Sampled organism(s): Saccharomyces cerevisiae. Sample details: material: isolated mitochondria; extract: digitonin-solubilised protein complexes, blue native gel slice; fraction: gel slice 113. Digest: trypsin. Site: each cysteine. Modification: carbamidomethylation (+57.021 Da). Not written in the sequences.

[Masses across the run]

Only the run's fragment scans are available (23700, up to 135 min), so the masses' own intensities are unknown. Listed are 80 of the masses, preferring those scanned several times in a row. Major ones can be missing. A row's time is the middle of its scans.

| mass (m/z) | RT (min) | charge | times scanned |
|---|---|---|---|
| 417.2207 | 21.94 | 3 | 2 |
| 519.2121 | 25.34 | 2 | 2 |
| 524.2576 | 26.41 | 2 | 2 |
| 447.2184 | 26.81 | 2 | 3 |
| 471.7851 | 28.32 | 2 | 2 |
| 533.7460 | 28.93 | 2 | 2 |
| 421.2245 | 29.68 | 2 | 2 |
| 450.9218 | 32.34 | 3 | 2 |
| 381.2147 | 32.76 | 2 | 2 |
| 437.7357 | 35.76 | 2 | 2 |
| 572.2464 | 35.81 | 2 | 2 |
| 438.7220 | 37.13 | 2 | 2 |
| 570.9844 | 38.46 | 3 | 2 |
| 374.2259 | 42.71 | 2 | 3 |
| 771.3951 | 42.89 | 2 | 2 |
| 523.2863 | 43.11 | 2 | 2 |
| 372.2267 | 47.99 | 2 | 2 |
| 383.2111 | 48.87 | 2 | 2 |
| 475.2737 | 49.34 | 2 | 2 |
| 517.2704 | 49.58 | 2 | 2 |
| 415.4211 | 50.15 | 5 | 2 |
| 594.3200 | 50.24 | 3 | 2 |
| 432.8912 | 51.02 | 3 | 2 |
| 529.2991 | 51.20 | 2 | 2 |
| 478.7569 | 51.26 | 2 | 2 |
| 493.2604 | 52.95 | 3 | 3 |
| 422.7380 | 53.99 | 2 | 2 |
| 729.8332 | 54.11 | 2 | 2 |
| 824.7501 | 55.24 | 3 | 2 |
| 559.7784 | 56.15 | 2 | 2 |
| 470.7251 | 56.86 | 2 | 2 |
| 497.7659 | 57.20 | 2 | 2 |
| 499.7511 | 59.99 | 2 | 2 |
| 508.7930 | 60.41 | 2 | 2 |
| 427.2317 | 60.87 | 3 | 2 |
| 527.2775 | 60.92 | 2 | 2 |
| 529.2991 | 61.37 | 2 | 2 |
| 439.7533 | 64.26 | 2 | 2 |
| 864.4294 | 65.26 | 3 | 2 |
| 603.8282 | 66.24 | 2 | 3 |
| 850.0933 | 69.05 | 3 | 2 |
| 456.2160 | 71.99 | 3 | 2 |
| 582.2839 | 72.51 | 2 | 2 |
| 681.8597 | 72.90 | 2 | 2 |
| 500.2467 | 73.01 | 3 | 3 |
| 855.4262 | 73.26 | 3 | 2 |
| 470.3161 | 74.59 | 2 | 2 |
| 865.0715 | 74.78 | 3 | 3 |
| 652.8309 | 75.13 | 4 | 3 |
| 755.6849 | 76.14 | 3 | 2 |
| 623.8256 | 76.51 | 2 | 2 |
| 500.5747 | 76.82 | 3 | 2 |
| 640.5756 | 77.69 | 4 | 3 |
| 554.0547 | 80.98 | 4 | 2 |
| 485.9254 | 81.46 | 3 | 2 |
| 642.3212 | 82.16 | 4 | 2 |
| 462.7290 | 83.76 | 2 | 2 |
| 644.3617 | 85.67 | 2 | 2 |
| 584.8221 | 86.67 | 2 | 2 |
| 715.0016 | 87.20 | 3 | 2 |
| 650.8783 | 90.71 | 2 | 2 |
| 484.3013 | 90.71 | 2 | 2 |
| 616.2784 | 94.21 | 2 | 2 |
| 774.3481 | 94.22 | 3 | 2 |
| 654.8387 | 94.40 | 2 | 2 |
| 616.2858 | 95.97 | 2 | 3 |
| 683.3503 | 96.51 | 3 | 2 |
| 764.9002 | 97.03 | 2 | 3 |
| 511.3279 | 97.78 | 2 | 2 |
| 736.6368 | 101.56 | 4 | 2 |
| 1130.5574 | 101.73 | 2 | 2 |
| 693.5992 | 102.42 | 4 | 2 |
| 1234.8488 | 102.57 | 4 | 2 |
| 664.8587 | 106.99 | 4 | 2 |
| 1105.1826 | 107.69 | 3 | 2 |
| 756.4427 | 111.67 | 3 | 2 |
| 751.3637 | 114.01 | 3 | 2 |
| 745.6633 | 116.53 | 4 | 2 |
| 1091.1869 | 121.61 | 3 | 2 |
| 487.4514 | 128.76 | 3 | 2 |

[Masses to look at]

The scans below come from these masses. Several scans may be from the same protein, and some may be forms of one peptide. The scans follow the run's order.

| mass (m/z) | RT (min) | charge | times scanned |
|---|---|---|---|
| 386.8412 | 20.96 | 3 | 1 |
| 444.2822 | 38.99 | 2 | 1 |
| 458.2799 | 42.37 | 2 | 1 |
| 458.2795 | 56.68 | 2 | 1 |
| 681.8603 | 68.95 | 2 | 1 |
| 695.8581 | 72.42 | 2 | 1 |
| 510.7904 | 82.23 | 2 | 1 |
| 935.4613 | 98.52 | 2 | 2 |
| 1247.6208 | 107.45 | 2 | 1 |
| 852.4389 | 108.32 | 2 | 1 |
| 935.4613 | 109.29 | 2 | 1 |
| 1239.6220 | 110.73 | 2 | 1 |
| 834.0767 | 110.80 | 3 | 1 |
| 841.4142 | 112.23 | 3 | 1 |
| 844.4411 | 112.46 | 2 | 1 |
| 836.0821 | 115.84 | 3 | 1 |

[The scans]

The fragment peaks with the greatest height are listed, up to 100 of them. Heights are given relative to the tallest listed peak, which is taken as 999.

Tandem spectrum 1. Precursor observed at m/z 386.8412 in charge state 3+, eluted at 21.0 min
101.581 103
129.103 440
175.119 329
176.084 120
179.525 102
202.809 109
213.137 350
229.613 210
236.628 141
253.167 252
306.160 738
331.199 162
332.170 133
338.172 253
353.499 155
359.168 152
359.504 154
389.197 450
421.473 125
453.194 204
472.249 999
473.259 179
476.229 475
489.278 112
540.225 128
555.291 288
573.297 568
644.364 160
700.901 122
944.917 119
Matched peaks: 175.119 = y(1) +R | 306.160 = y(2) +M | 453.194 = y(3) +M(ox) | 540.225 = y(4) +S | 472.249 = b(4) | 236.628 = b(4)^2 | 389.197 = y(3)-CH4SO | 476.229 = y(4)-CH4SO | 253.167 = b(2)-NH3 | 555.291 = b(5)-CH4SO | 359.168 = int. RSD
ID: IRSDM(ox)SM(ox)MR
Confidence in the match: 65%
Alternative assignments: IRSDM(ox)SMM(ox)R, 30%
Protein: Cytochrome b-c1 complex subunit 1, mitochondrial (COR1, P07256)

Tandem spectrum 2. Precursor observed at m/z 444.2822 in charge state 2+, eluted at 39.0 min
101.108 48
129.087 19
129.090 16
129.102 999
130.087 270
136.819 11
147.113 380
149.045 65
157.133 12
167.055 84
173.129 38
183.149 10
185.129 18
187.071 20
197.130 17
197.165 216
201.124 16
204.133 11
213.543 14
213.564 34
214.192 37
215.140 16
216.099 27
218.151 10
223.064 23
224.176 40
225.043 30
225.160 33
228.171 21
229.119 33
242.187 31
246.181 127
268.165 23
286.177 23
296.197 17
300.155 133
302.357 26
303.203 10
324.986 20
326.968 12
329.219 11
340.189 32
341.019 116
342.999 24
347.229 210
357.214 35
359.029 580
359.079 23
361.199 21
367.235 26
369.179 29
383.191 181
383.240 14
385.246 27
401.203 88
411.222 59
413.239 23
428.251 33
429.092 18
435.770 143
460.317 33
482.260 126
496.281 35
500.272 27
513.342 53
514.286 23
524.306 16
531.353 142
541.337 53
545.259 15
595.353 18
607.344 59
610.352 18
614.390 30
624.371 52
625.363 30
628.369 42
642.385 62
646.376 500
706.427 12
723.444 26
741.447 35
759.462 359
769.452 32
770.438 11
Matched peaks: 147.113 = y(1) +K | 246.181 = y(2) +V | 347.229 = y(3) +T | 460.317 = y(4) +I | 531.353 = y(5) +A | 646.376 = y(6) +D | 759.462 = y(7) +I | 242.187 = b(2) +KI | 357.214 = b(3) +D | 428.251 = b(4) +A | 541.337 = b(5) +I | 642.385 = b(6) +T | 741.447 = b(7) +V | 129.102 = y(1)-H2O | 130.087 = y(1)-NH3 | 228.171 = y(2)-H2O | 513.342 = y(5)-H2O | 628.369 = y(6)-H2O | 224.176 = b(2)-H2O | 225.160 = b(2)-NH3 | 340.189 = b(3)-NH3 | 411.222 = b(4)-NH3 | 524.306 = b(5)-NH3 | 624.371 = b(6)-H2O | 625.363 = b(6)-NH3 | 723.444 = b(7)-H2O | 101.108 = a(1) | 214.192 = a(2) | 329.219 = a(3) | 614.390 = a(6) | 435.770 = p-NH3^2 | 157.133 = int. AI-CO | 173.129 = int. TV-CO | 185.129 = int. AI | 187.071 = int. DA | 197.130 = int. IT-H2O | 201.124 = int. TV | 215.140 = int. IT | 229.119 = int. ID | 268.165 = int. AIT-H2O | 286.177 = int. AIT | 300.155 = int. IDA | 385.246 = int. AITV | 401.203 = int. DAIT | 413.239 = int. IDAI
ID: KIDAITVK
Confidence in the match: 99%
Protein: Cytochrome b-c1 complex subunit 1, mitochondrial (COR1, P07256)

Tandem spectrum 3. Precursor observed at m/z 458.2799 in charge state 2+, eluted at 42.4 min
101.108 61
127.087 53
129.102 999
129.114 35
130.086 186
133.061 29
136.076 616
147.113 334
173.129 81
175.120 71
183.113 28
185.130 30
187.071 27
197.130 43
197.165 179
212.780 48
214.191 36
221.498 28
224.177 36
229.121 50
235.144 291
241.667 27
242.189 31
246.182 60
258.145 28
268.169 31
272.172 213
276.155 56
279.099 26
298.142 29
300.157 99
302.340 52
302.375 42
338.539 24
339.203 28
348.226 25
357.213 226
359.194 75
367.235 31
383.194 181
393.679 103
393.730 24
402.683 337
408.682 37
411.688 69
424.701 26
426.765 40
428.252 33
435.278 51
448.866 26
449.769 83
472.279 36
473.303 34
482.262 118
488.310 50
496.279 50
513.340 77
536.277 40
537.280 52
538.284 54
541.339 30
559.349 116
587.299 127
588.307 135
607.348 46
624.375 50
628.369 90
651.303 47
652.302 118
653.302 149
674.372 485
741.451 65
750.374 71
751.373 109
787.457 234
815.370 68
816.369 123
Compared with scan 2, this peptide measures about 28.00 Da heavier. Recurring here: that scan's b(2), b(3), b(4), b(5), y(1) and y(2). Moved by the same mass: scan 2's y(4) to 488.310, y(5) to 559.349, y(6) to 674.372, y(7) to 787.457.
Matched peaks: 147.113 = y(1) +K | 246.182 = y(2) +V | 488.310 = y(4) +IT(fo) | 559.349 = y(5) +A | 674.372 = y(6) +D | 787.457 = y(7) +I | 242.189 = b(2) +KI | 357.213 = b(3) +D | 428.252 = b(4) +A | 541.339 = b(5) +I | 129.102 = y(1)-H2O | 130.086 = y(1)-NH3 | 224.177 = b(2)-H2O | 339.203 = b(3)-H2O | 101.108 = a(1) | 214.191 = a(2) | 513.340 = a(5) | 449.769 = p-NH3^2 | 300.157 = int. IDA
ID: KIDAIT(fo)VK
Confidence in the match: 90%
Protein: Cytochrome b-c1 complex subunit 1, mitochondrial (COR1, P07256)

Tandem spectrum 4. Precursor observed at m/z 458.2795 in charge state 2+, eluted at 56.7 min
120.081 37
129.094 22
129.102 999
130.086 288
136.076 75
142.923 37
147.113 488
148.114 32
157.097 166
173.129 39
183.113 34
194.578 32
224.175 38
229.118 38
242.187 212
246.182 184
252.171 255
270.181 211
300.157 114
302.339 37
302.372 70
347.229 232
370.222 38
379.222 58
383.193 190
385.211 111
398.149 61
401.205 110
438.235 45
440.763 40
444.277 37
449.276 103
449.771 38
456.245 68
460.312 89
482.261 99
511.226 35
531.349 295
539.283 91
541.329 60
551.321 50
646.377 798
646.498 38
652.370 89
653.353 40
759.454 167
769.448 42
Compared with scan 2, the neutral mass is about 27.99 Da heavier. Recurring here: scan 2's y(1), y(2), y(3), y(4), y(5), y(6) and y(7). Shifted by that mass: scan 2's b(2) to 270.181, b(3) to 385.211, b(4) to 456.245, b(7) to 769.448.
Matched peaks: 147.113 = y(1) +K | 246.182 = y(2) +V | 347.229 = y(3) +T | 460.312 = y(4) +I | 531.349 = y(5) +A | 646.377 = y(6) +D | 759.454 = y(7) +I | 157.097 = b(1) +(fo)-K | 270.181 = b(2) +I | 385.211 = b(3) +D | 456.245 = b(4) +A | 769.448 = b(7) +ITV | 130.086 = y(1)-NH3 | 252.171 = b(2)-H2O | 438.235 = b(4)-H2O | 551.321 = b(5)-H2O | 652.370 = b(6)-H2O | 653.353 = b(6)-NH3 | 129.102 = a(1) | 242.187 = a(2) | 449.276 = p-H2O^2 | 449.771 = p-NH3^2 | 229.118 = int. ID | 300.157 = int. IDA | 401.205 = int. DAIT
ID: (fo)-KIDAITVK
Confidence in the match: 90%
Protein: Cytochrome b-c1 complex subunit 1, mitochondrial (COR1, P07256)

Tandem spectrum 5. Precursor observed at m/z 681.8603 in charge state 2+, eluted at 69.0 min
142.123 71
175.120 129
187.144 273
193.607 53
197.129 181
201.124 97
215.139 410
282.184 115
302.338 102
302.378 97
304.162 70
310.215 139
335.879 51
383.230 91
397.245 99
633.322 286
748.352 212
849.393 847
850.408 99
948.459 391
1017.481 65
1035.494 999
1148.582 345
Matched peaks: 175.120 = y(1) +R | 304.162 = y(2) +E | 633.322 = y(5) +TEV | 748.352 = y(6) +D | 849.393 = y(7) +T | 948.459 = y(8) +V | 1035.494 = y(9) +S | 1148.582 = y(10) +I | 215.139 = b(2) +LT | 1017.481 = y(9)-H2O | 197.129 = b(2)-H2O | 310.215 = b(3)-H2O | 397.245 = b(4)-H2O | 187.144 = a(2) | 201.124 = int. IS
ID: LTISVTDTEVER
Confidence in the match: 99%
Protein: Cytochrome b-c1 complex subunit 1, mitochondrial (COR1, P07256)

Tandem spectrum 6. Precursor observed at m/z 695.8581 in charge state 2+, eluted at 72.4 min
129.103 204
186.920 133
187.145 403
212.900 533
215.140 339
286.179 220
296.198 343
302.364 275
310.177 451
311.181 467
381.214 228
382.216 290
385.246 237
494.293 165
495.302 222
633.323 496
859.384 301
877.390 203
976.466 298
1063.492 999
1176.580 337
Matched peaks: 633.323 = y(5) | 877.390 = y(7) +T(fo)D | 976.466 = y(8) +V | 1063.492 = y(9) +S | 1176.580 = y(10) +I | 215.140 = b(2) +LT | 859.384 = y(7)-H2O | 187.145 = a(2)
ID: LTISVT(fo)DTEVER
Confidence in the match: 40%
Alternative assignments: other, 60%
Protein: Cytochrome b-c1 complex subunit 1, mitochondrial (COR1, P07256), if the peptide is right

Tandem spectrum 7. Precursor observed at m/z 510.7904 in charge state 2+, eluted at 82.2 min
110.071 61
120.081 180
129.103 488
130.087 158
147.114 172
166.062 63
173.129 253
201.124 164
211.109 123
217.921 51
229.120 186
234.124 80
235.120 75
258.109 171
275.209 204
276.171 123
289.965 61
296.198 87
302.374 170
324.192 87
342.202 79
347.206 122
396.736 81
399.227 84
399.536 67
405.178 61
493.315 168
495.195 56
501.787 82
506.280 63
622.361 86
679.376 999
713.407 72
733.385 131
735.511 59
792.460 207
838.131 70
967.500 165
Matched peaks: 147.114 = y(1) +K | 275.209 = y(2) +K | 493.315 = y(4) +AF | 622.361 = y(5) +E | 679.376 = y(6) +G | 792.460 = y(7) +L | 396.736 = y(7)^2 | 229.120 = b(2) +(fo)-LS | 342.202 = b(3) +L | 399.227 = b(4) +G | 129.103 = y(1)-H2O | 130.087 = y(1)-NH3 | 211.109 = b(2)-H2O | 324.192 = b(3)-H2O | 201.124 = a(2) | 501.787 = p-H2O^2 | 258.109 = int. GEA | 276.171 = int. FK | 405.178 = int. GEAF | 120.081 = imm(F)
ID: (fo)-LSLGEAFKK
Confidence in the match: 80%
Alternative assignments: LS(fo)LGEAFKK, 10%
Protein: Cytochrome b-c1 complex subunit 1, mitochondrial (COR1, P07256)

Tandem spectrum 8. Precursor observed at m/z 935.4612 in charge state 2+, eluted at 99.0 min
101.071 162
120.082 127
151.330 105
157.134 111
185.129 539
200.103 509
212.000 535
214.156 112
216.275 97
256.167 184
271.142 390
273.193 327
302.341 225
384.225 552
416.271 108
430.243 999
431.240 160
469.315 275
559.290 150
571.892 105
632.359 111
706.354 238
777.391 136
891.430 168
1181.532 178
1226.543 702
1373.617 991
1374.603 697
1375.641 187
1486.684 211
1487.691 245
Matched peaks: 430.243 = y(4) | 559.290 = y(5) +E | 706.354 = y(6) +F | 777.391 = y(7) +A | 891.430 = y(8) +N | 1226.543 = y(11) +GS(fo)Y | 1373.617 = y(12) +F | 185.129 = b(2) +LA | 256.167 = b(3) +A | 384.225 = b(4) +Q | 157.134 = a(2) | 200.103 = int. AQ | 271.142 = int. AAQ | 101.071 = imm(Q) | 120.082 = imm(F)
ID: LAAQIFGS(fo)YNAFEPASR
Confidence in the match: 85%
Alternative assignments: other, 15%
Protein: Cytochrome b-c1 complex subunit 1, mitochondrial (COR1, P07256)

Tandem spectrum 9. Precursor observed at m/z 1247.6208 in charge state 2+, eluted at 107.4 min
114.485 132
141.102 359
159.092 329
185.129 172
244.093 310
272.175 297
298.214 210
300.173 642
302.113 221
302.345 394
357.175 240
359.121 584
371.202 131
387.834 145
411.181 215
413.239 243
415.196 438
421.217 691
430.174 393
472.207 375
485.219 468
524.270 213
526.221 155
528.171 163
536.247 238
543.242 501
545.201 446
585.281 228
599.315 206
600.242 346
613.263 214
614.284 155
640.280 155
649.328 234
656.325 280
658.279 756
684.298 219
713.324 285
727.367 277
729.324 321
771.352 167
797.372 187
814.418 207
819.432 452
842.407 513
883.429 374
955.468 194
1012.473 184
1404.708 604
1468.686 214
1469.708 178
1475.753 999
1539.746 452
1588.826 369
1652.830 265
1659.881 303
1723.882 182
Matched peaks: 485.219 = y(3) +YM(ox)R | 600.242 = y(4) +D | 713.324 = y(5) +L | 883.429 = y(7) +GL | 1012.473 = y(8) +E | 1468.686 = y(13) | 1539.746 = y(14) +A | 1652.830 = y(15) +I | 1723.882 = y(16) +A | 300.173 = b(2) +LW | 415.196 = b(3) +D | 658.279 = b(5) +QD | 771.352 = b(6) +I | 842.407 = b(7) +A | 421.217 = y(3)-CH4SO | 536.247 = y(4)-CH4SO | 649.328 = y(5)-CH4SO | 819.432 = y(7)-CH4SO | 1404.708 = y(13)-CH4SO | 1475.753 = y(14)-CH4SO | 1588.826 = y(15)-CH4SO | 526.221 = b(4)-NH3 | 640.280 = b(5)-H2O | 272.175 = a(2) | 298.214 = int. IAI | 357.175 = int. QDI | 359.121 = int. DQD | 413.239 = int. DIAI | 430.174 = int. WDQ | 545.201 = int. WDQD | 159.092 = imm(W)
ID: LWDQDIAIAGTGQIEGLLDYM(ox)R
Confidence in the match: 99%
Protein: Cytochrome b-c1 complex subunit 1, mitochondrial (COR1, P07256)

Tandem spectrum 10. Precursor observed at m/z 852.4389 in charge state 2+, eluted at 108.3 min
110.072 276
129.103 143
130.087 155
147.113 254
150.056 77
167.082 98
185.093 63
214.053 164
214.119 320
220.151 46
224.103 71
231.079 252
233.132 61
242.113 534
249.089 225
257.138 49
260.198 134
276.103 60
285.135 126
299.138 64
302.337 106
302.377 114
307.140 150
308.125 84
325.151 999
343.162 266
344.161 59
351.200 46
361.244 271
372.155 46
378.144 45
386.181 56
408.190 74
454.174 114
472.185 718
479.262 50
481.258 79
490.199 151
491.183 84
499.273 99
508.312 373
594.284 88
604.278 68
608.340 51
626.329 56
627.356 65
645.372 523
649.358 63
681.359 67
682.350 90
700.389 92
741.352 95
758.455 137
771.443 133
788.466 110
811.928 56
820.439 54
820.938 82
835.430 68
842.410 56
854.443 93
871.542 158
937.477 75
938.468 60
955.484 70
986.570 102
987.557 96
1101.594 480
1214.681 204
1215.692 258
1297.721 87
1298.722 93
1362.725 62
Matched peaks: 147.113 = y(1) +K | 260.198 = y(2) +L | 361.244 = y(3) +T | 508.312 = y(4) +F | 645.372 = y(5) +H | 758.455 = y(6) +I | 871.542 = y(7) +L | 986.570 = y(8) +D | 1101.594 = y(9) +D | 1214.681 = y(10) +I | 681.359 = y(11)^2 +M(ox) | 242.113 = b(2) +(fo)-NV | 343.162 = b(3) +T | 490.199 = b(4) +M(ox) | 129.103 = y(1)-H2O | 130.087 = y(1)-NH3 | 627.356 = y(5)-H2O | 1297.721 = y(11)-CH4SO | 649.358 = y(11)-CH4SO^2 | 224.103 = b(2)-H2O | 325.151 = b(3)-H2O | 472.185 = b(4)-H2O | 214.119 = a(2) | 820.439 = p-CH4SO^2 | 231.079 = int. TM(ox)-H2O | 249.089 = int. TM(ox) | 257.138 = int. HF-CO | 285.135 = int. HF | 386.181 = int. HFT | 479.262 = int. DLIH | 491.183 = int. M(ox)IDD | 110.072 = imm(H) | 820.938 = p-CH4SO^2 M+1 | 1215.692 = y(10) M+1 | 1298.722 = y(11)-CH4SO M+1
ID: (fo)-NVTM(ox)IDDLIHFTLK
Confidence in the match: 90%
Protein: Cytochrome b-c1 complex subunit 1, mitochondrial (COR1, P07256)

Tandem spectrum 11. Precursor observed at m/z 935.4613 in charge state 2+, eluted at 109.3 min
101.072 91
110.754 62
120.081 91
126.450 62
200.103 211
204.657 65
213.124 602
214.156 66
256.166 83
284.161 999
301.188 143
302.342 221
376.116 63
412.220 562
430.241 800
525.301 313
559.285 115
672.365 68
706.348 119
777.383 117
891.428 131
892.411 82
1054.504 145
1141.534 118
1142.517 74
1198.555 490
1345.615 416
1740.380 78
The same precursor as scan 8, but 10 min later. A modification may sit on another residue here, which would move the fragments between the two sites. Recurring here: that scan's y(4), y(5), y(6), y(7) and y(8).
Matched peaks: 430.241 = y(4) | 559.285 = y(5) +E | 706.348 = y(6) +F | 777.383 = y(7) +A | 891.428 = y(8) +N | 1054.504 = y(9) +Y | 1141.534 = y(10) +S | 1198.555 = y(11) +G | 1345.615 = y(12) +F | 213.124 = b(2) +(fo)-LA | 284.161 = b(3) +A | 412.220 = b(4) +Q | 525.301 = b(5) +I | 672.365 = b(6) +F | 256.166 = a(3) | 200.103 = int. AQ | 101.072 = imm(Q) | 120.081 = imm(F)
ID: (fo)-LAAQIFGSYNAFEPASR
Confidence in the match: 90%
Protein: Cytochrome b-c1 complex subunit 1, mitochondrial (COR1, P07256)

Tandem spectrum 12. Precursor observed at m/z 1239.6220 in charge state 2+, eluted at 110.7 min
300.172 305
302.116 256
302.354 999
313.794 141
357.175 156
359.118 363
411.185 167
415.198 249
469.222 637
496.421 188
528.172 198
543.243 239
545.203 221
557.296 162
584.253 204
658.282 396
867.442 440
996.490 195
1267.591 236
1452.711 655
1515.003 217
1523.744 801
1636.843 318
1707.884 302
Relative to scan 9, the neutral mass is about 16.00 Da lighter. Recurring here: that scan's b(2), b(3) and b(5). Moved by the same mass: scan 9's y(3) to 469.222, y(4) to 584.253, y(7) to 867.442, y(8) to 996.490, y(13) to 1452.711.
Matched peaks: 469.222 = y(3) +YMR | 584.253 = y(4) +D | 867.442 = y(7) +GLL | 996.490 = y(8) +E | 1452.711 = y(13) | 1523.744 = y(14) +A | 1636.843 = y(15) +I | 1707.884 = y(16) +A | 300.172 = b(2) +LW | 415.198 = b(3) +D | 658.282 = b(5) +QD | 302.116 = int. WD | 357.175 = int. QDI | 359.118 = int. DQD | 545.203 = int. WDQD
ID: LWDQDIAIAGTGQIEGLLDYMR
Confidence in the match: 99%
Protein: Cytochrome b-c1 complex subunit 1, mitochondrial (COR1, P07256)

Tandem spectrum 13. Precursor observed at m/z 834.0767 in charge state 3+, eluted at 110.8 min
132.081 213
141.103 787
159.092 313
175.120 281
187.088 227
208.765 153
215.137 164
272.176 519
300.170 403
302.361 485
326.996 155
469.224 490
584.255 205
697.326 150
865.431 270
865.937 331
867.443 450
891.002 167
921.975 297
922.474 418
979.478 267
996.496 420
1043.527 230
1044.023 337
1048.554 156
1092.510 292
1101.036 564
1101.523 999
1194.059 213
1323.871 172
Against scan 12, the neutral mass is about 21.98 Da heavier. Recurring here: that scan's b(2), y(3), y(4) and y(7).
Matched peaks: 175.120 = y(1) +R | 469.224 = y(3) +YM | 584.255 = y(4) +D | 697.326 = y(5) +L | 867.443 = y(7) +GL | 865.431 = y(16)^2 | 921.975 = y(17)^2 +I | 979.478 = y(18)^2 +D | 1043.527 = y(19)^2 +Q | 1101.036 = y(20)^2 +D | 1194.059 = y(21)^2 +W | 300.170 = b(2) +LW | 1092.510 = y(20)-NH3^2 | 272.176 = a(2) | 159.092 = imm(W) | 865.937 = y(16)^2 M+1 | 922.474 = y(17)^2 M+1 | 1044.023 = y(19)^2 M+1
ID: LWDQDIAIAGTGQIEGLLDYMR, carrying a sodium ion in place of a proton (+21.982 Da) at an undetermined site
Confidence in the match: 90%
Protein: Cytochrome b-c1 complex subunit 1, mitochondrial (COR1, P07256)

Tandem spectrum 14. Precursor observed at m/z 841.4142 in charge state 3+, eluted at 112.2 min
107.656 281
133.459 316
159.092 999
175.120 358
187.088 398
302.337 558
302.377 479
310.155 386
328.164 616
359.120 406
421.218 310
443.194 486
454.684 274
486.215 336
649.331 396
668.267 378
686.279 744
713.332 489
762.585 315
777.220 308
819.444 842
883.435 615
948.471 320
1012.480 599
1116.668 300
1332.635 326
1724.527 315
Matched peaks: 175.120 = y(1) +R | 713.332 = y(5) | 883.435 = y(7) +GL | 1012.480 = y(8) +E | 328.164 = b(2) +(fo)-LW | 443.194 = b(3) +D | 686.279 = b(5) +QD | 421.218 = y(3)-CH4SO | 649.331 = y(5)-CH4SO | 310.155 = b(2)-H2O | 668.267 = b(5)-H2O | 359.120 = int. DQD | 159.092 = imm(W)
ID: (fo)-LWDQDIAIAGTGQIEGLLDYM(ox)R
Confidence in the match: 40%
Alternative assignments: other, 60%
Protein: Cytochrome b-c1 complex subunit 1, mitochondrial (COR1, P07256), if the peptide is right

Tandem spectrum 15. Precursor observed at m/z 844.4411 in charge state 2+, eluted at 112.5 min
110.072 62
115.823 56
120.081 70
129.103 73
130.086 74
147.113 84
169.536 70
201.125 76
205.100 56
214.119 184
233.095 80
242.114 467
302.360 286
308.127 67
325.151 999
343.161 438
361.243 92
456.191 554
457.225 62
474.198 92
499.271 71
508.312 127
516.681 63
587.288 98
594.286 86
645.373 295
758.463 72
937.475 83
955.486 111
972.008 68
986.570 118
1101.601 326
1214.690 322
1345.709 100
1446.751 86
Against scan 10, the neutral mass is about 16.00 Da lighter. The peaks in common include scan 10's y(1), y(3), y(4), y(5), y(6), y(8), y(9) and y(10). Shifted by that mass: scan 10's b(4) to 474.198.
Matched peaks: 147.113 = y(1) +K | 361.243 = y(3) +TL | 508.312 = y(4) +F | 645.373 = y(5) +H | 758.463 = y(6) +I | 986.570 = y(8) +DL | 1101.601 = y(9) +D | 1214.690 = y(10) +I | 1345.709 = y(11) +M | 1446.751 = y(12) +T | 242.114 = b(2) +(fo)-NV | 343.161 = b(3) +T | 474.198 = b(4) +M | 587.288 = b(5) +I | 129.103 = y(1)-H2O | 130.086 = y(1)-NH3 | 325.151 = b(3)-H2O | 456.191 = b(4)-H2O | 214.119 = a(2) | 201.125 = int. VT | 205.100 = int. TM-CO | 233.095 = int. TM | 499.271 = int. IHFT | 110.072 = imm(H) | 120.081 = imm(F)
ID: (fo)-NVTMIDDLIHFTLK
Confidence in the match: 90%
Protein: Cytochrome b-c1 complex subunit 1, mitochondrial (COR1, P07256)

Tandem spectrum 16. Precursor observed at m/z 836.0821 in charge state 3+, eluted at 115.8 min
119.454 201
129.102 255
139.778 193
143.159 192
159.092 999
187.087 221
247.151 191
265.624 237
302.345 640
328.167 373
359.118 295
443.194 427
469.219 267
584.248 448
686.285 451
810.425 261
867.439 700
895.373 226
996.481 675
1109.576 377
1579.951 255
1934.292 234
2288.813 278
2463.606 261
Matched peaks: 469.219 = y(3) +YMR | 584.248 = y(4) +D | 810.425 = y(6) +LL | 867.439 = y(7) +G | 996.481 = y(8) +E | 1109.576 = y(9) +I | 328.167 = b(2) +(fo)-LW | 443.194 = b(3) +D | 686.285 = b(5) +QD | 359.118 = int. DQD | 159.092 = imm(W)
ID: (fo)-LWDQDIAIAGTGQIEGLLDYMR
Confidence in the match: 40%
Alternative assignments: other, 60%
Protein: Cytochrome b-c1 complex subunit 1, mitochondrial (COR1, P07256), if the peptide is right

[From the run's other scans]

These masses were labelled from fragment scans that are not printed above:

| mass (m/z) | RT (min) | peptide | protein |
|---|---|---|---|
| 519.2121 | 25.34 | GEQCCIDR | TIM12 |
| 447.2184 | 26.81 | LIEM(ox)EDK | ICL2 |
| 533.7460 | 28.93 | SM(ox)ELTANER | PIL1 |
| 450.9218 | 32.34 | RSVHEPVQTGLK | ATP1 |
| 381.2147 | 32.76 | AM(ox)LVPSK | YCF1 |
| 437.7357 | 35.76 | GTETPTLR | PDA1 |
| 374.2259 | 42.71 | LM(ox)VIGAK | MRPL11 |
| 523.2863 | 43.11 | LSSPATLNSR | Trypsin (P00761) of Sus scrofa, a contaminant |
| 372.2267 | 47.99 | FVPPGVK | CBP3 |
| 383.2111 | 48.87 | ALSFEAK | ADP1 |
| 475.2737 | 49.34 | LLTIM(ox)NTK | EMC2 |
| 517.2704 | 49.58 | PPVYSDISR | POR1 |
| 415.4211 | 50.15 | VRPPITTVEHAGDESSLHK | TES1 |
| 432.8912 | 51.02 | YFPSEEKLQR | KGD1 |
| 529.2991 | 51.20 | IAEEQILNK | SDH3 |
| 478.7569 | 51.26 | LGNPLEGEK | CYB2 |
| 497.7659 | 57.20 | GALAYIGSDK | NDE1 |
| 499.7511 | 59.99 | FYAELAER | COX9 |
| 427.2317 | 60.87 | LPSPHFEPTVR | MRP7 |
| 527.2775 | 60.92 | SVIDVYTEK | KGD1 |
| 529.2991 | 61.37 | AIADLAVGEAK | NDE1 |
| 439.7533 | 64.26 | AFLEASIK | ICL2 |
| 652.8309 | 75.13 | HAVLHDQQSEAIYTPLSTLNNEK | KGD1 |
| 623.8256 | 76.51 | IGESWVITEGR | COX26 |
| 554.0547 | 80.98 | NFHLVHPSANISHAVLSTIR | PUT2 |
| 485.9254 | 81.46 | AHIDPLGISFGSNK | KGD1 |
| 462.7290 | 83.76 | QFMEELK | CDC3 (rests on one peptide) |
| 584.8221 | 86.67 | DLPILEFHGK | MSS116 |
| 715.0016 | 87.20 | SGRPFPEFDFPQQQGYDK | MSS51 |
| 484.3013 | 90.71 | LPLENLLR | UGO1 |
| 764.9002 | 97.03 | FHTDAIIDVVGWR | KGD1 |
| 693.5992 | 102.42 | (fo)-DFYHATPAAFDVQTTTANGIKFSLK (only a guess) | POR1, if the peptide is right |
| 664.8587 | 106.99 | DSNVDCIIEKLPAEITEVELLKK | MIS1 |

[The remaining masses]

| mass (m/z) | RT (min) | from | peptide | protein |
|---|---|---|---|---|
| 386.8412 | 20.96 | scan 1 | IRSDM(ox)SM(ox)MR (site uncertain) | COR1 |
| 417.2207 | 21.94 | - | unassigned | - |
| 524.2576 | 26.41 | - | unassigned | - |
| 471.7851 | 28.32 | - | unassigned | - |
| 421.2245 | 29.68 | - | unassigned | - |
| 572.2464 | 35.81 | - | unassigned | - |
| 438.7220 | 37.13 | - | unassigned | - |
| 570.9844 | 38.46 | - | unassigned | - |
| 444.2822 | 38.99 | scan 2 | KIDAITVK | COR1 |
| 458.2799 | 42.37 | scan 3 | KIDAIT(fo)VK | COR1 |
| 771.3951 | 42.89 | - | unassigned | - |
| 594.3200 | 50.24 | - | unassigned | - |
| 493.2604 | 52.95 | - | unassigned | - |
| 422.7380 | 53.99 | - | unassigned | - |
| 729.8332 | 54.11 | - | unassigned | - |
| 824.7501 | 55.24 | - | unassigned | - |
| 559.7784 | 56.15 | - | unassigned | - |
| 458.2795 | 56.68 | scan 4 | (fo)-KIDAITVK | COR1 |
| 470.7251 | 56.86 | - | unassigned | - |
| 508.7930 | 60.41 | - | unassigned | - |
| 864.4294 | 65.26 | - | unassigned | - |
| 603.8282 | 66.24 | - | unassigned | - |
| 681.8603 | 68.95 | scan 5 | LTISVTDTEVER | COR1 |
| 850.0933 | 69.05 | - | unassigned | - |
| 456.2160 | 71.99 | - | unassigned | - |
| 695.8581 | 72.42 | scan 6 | LTISVT(fo)DTEVER (only a guess) | COR1, if the peptide is right |
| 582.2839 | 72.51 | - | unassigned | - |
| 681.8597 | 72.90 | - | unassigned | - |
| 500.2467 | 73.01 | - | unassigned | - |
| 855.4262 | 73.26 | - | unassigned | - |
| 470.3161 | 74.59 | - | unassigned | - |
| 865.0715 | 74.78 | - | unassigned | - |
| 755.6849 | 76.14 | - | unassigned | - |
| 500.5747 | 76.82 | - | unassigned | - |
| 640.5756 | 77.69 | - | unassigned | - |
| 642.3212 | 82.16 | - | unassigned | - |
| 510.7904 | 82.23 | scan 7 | (fo)-LSLGEAFKK (site uncertain) | COR1 |
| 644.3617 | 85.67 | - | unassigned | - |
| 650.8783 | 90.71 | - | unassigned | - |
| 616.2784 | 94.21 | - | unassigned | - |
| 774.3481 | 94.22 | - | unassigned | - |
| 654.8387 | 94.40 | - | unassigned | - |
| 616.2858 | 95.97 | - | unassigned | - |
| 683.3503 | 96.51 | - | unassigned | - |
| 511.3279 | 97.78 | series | likely an ethoxylated polymer, one of a series 44.026 Da apart in neutral mass | - |
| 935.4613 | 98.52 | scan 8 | LAAQIFGS(fo)YNAFEPASR | COR1 |
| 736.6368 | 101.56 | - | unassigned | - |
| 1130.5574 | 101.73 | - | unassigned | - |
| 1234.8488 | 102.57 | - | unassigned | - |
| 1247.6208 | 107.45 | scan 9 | LWDQDIAIAGTGQIEGLLDYM(ox)R | COR1 |
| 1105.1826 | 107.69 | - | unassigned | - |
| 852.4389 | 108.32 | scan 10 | (fo)-NVTM(ox)IDDLIHFTLK | COR1 |
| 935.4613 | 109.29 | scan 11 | (fo)-LAAQIFGSYNAFEPASR | COR1 |
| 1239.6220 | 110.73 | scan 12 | LWDQDIAIAGTGQIEGLLDYMR | COR1 |
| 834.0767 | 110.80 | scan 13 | LWDQDIAIAGTGQIEGLLDYMR plus a sodium ion in place of a proton (+21.982 Da), site not determined | COR1 |
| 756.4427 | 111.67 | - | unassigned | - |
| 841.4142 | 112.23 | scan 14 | (fo)-LWDQDIAIAGTGQIEGLLDYM(ox)R (only a guess) | COR1, if the peptide is right |
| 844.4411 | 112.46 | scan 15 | (fo)-NVTMIDDLIHFTLK | COR1 |
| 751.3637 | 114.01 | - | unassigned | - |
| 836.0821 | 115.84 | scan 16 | (fo)-LWDQDIAIAGTGQIEGLLDYMR (only a guess) | COR1, if the peptide is right |
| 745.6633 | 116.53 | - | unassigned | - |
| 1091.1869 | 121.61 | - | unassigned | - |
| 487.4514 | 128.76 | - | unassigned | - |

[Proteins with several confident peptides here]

- Scans 1, 2, 3, 4, 5, 7, 8, 9, 10, 11, 12, 13 and 15: 7 peptides of Cytochrome b-c1 complex subunit 1, mitochondrial (COR1, P07256). These scans cover residues 280-296, 336-349, 354-365, 401-416 and 426-456 of its 457 residues. Scans 6, 14 and 16 may belong here too.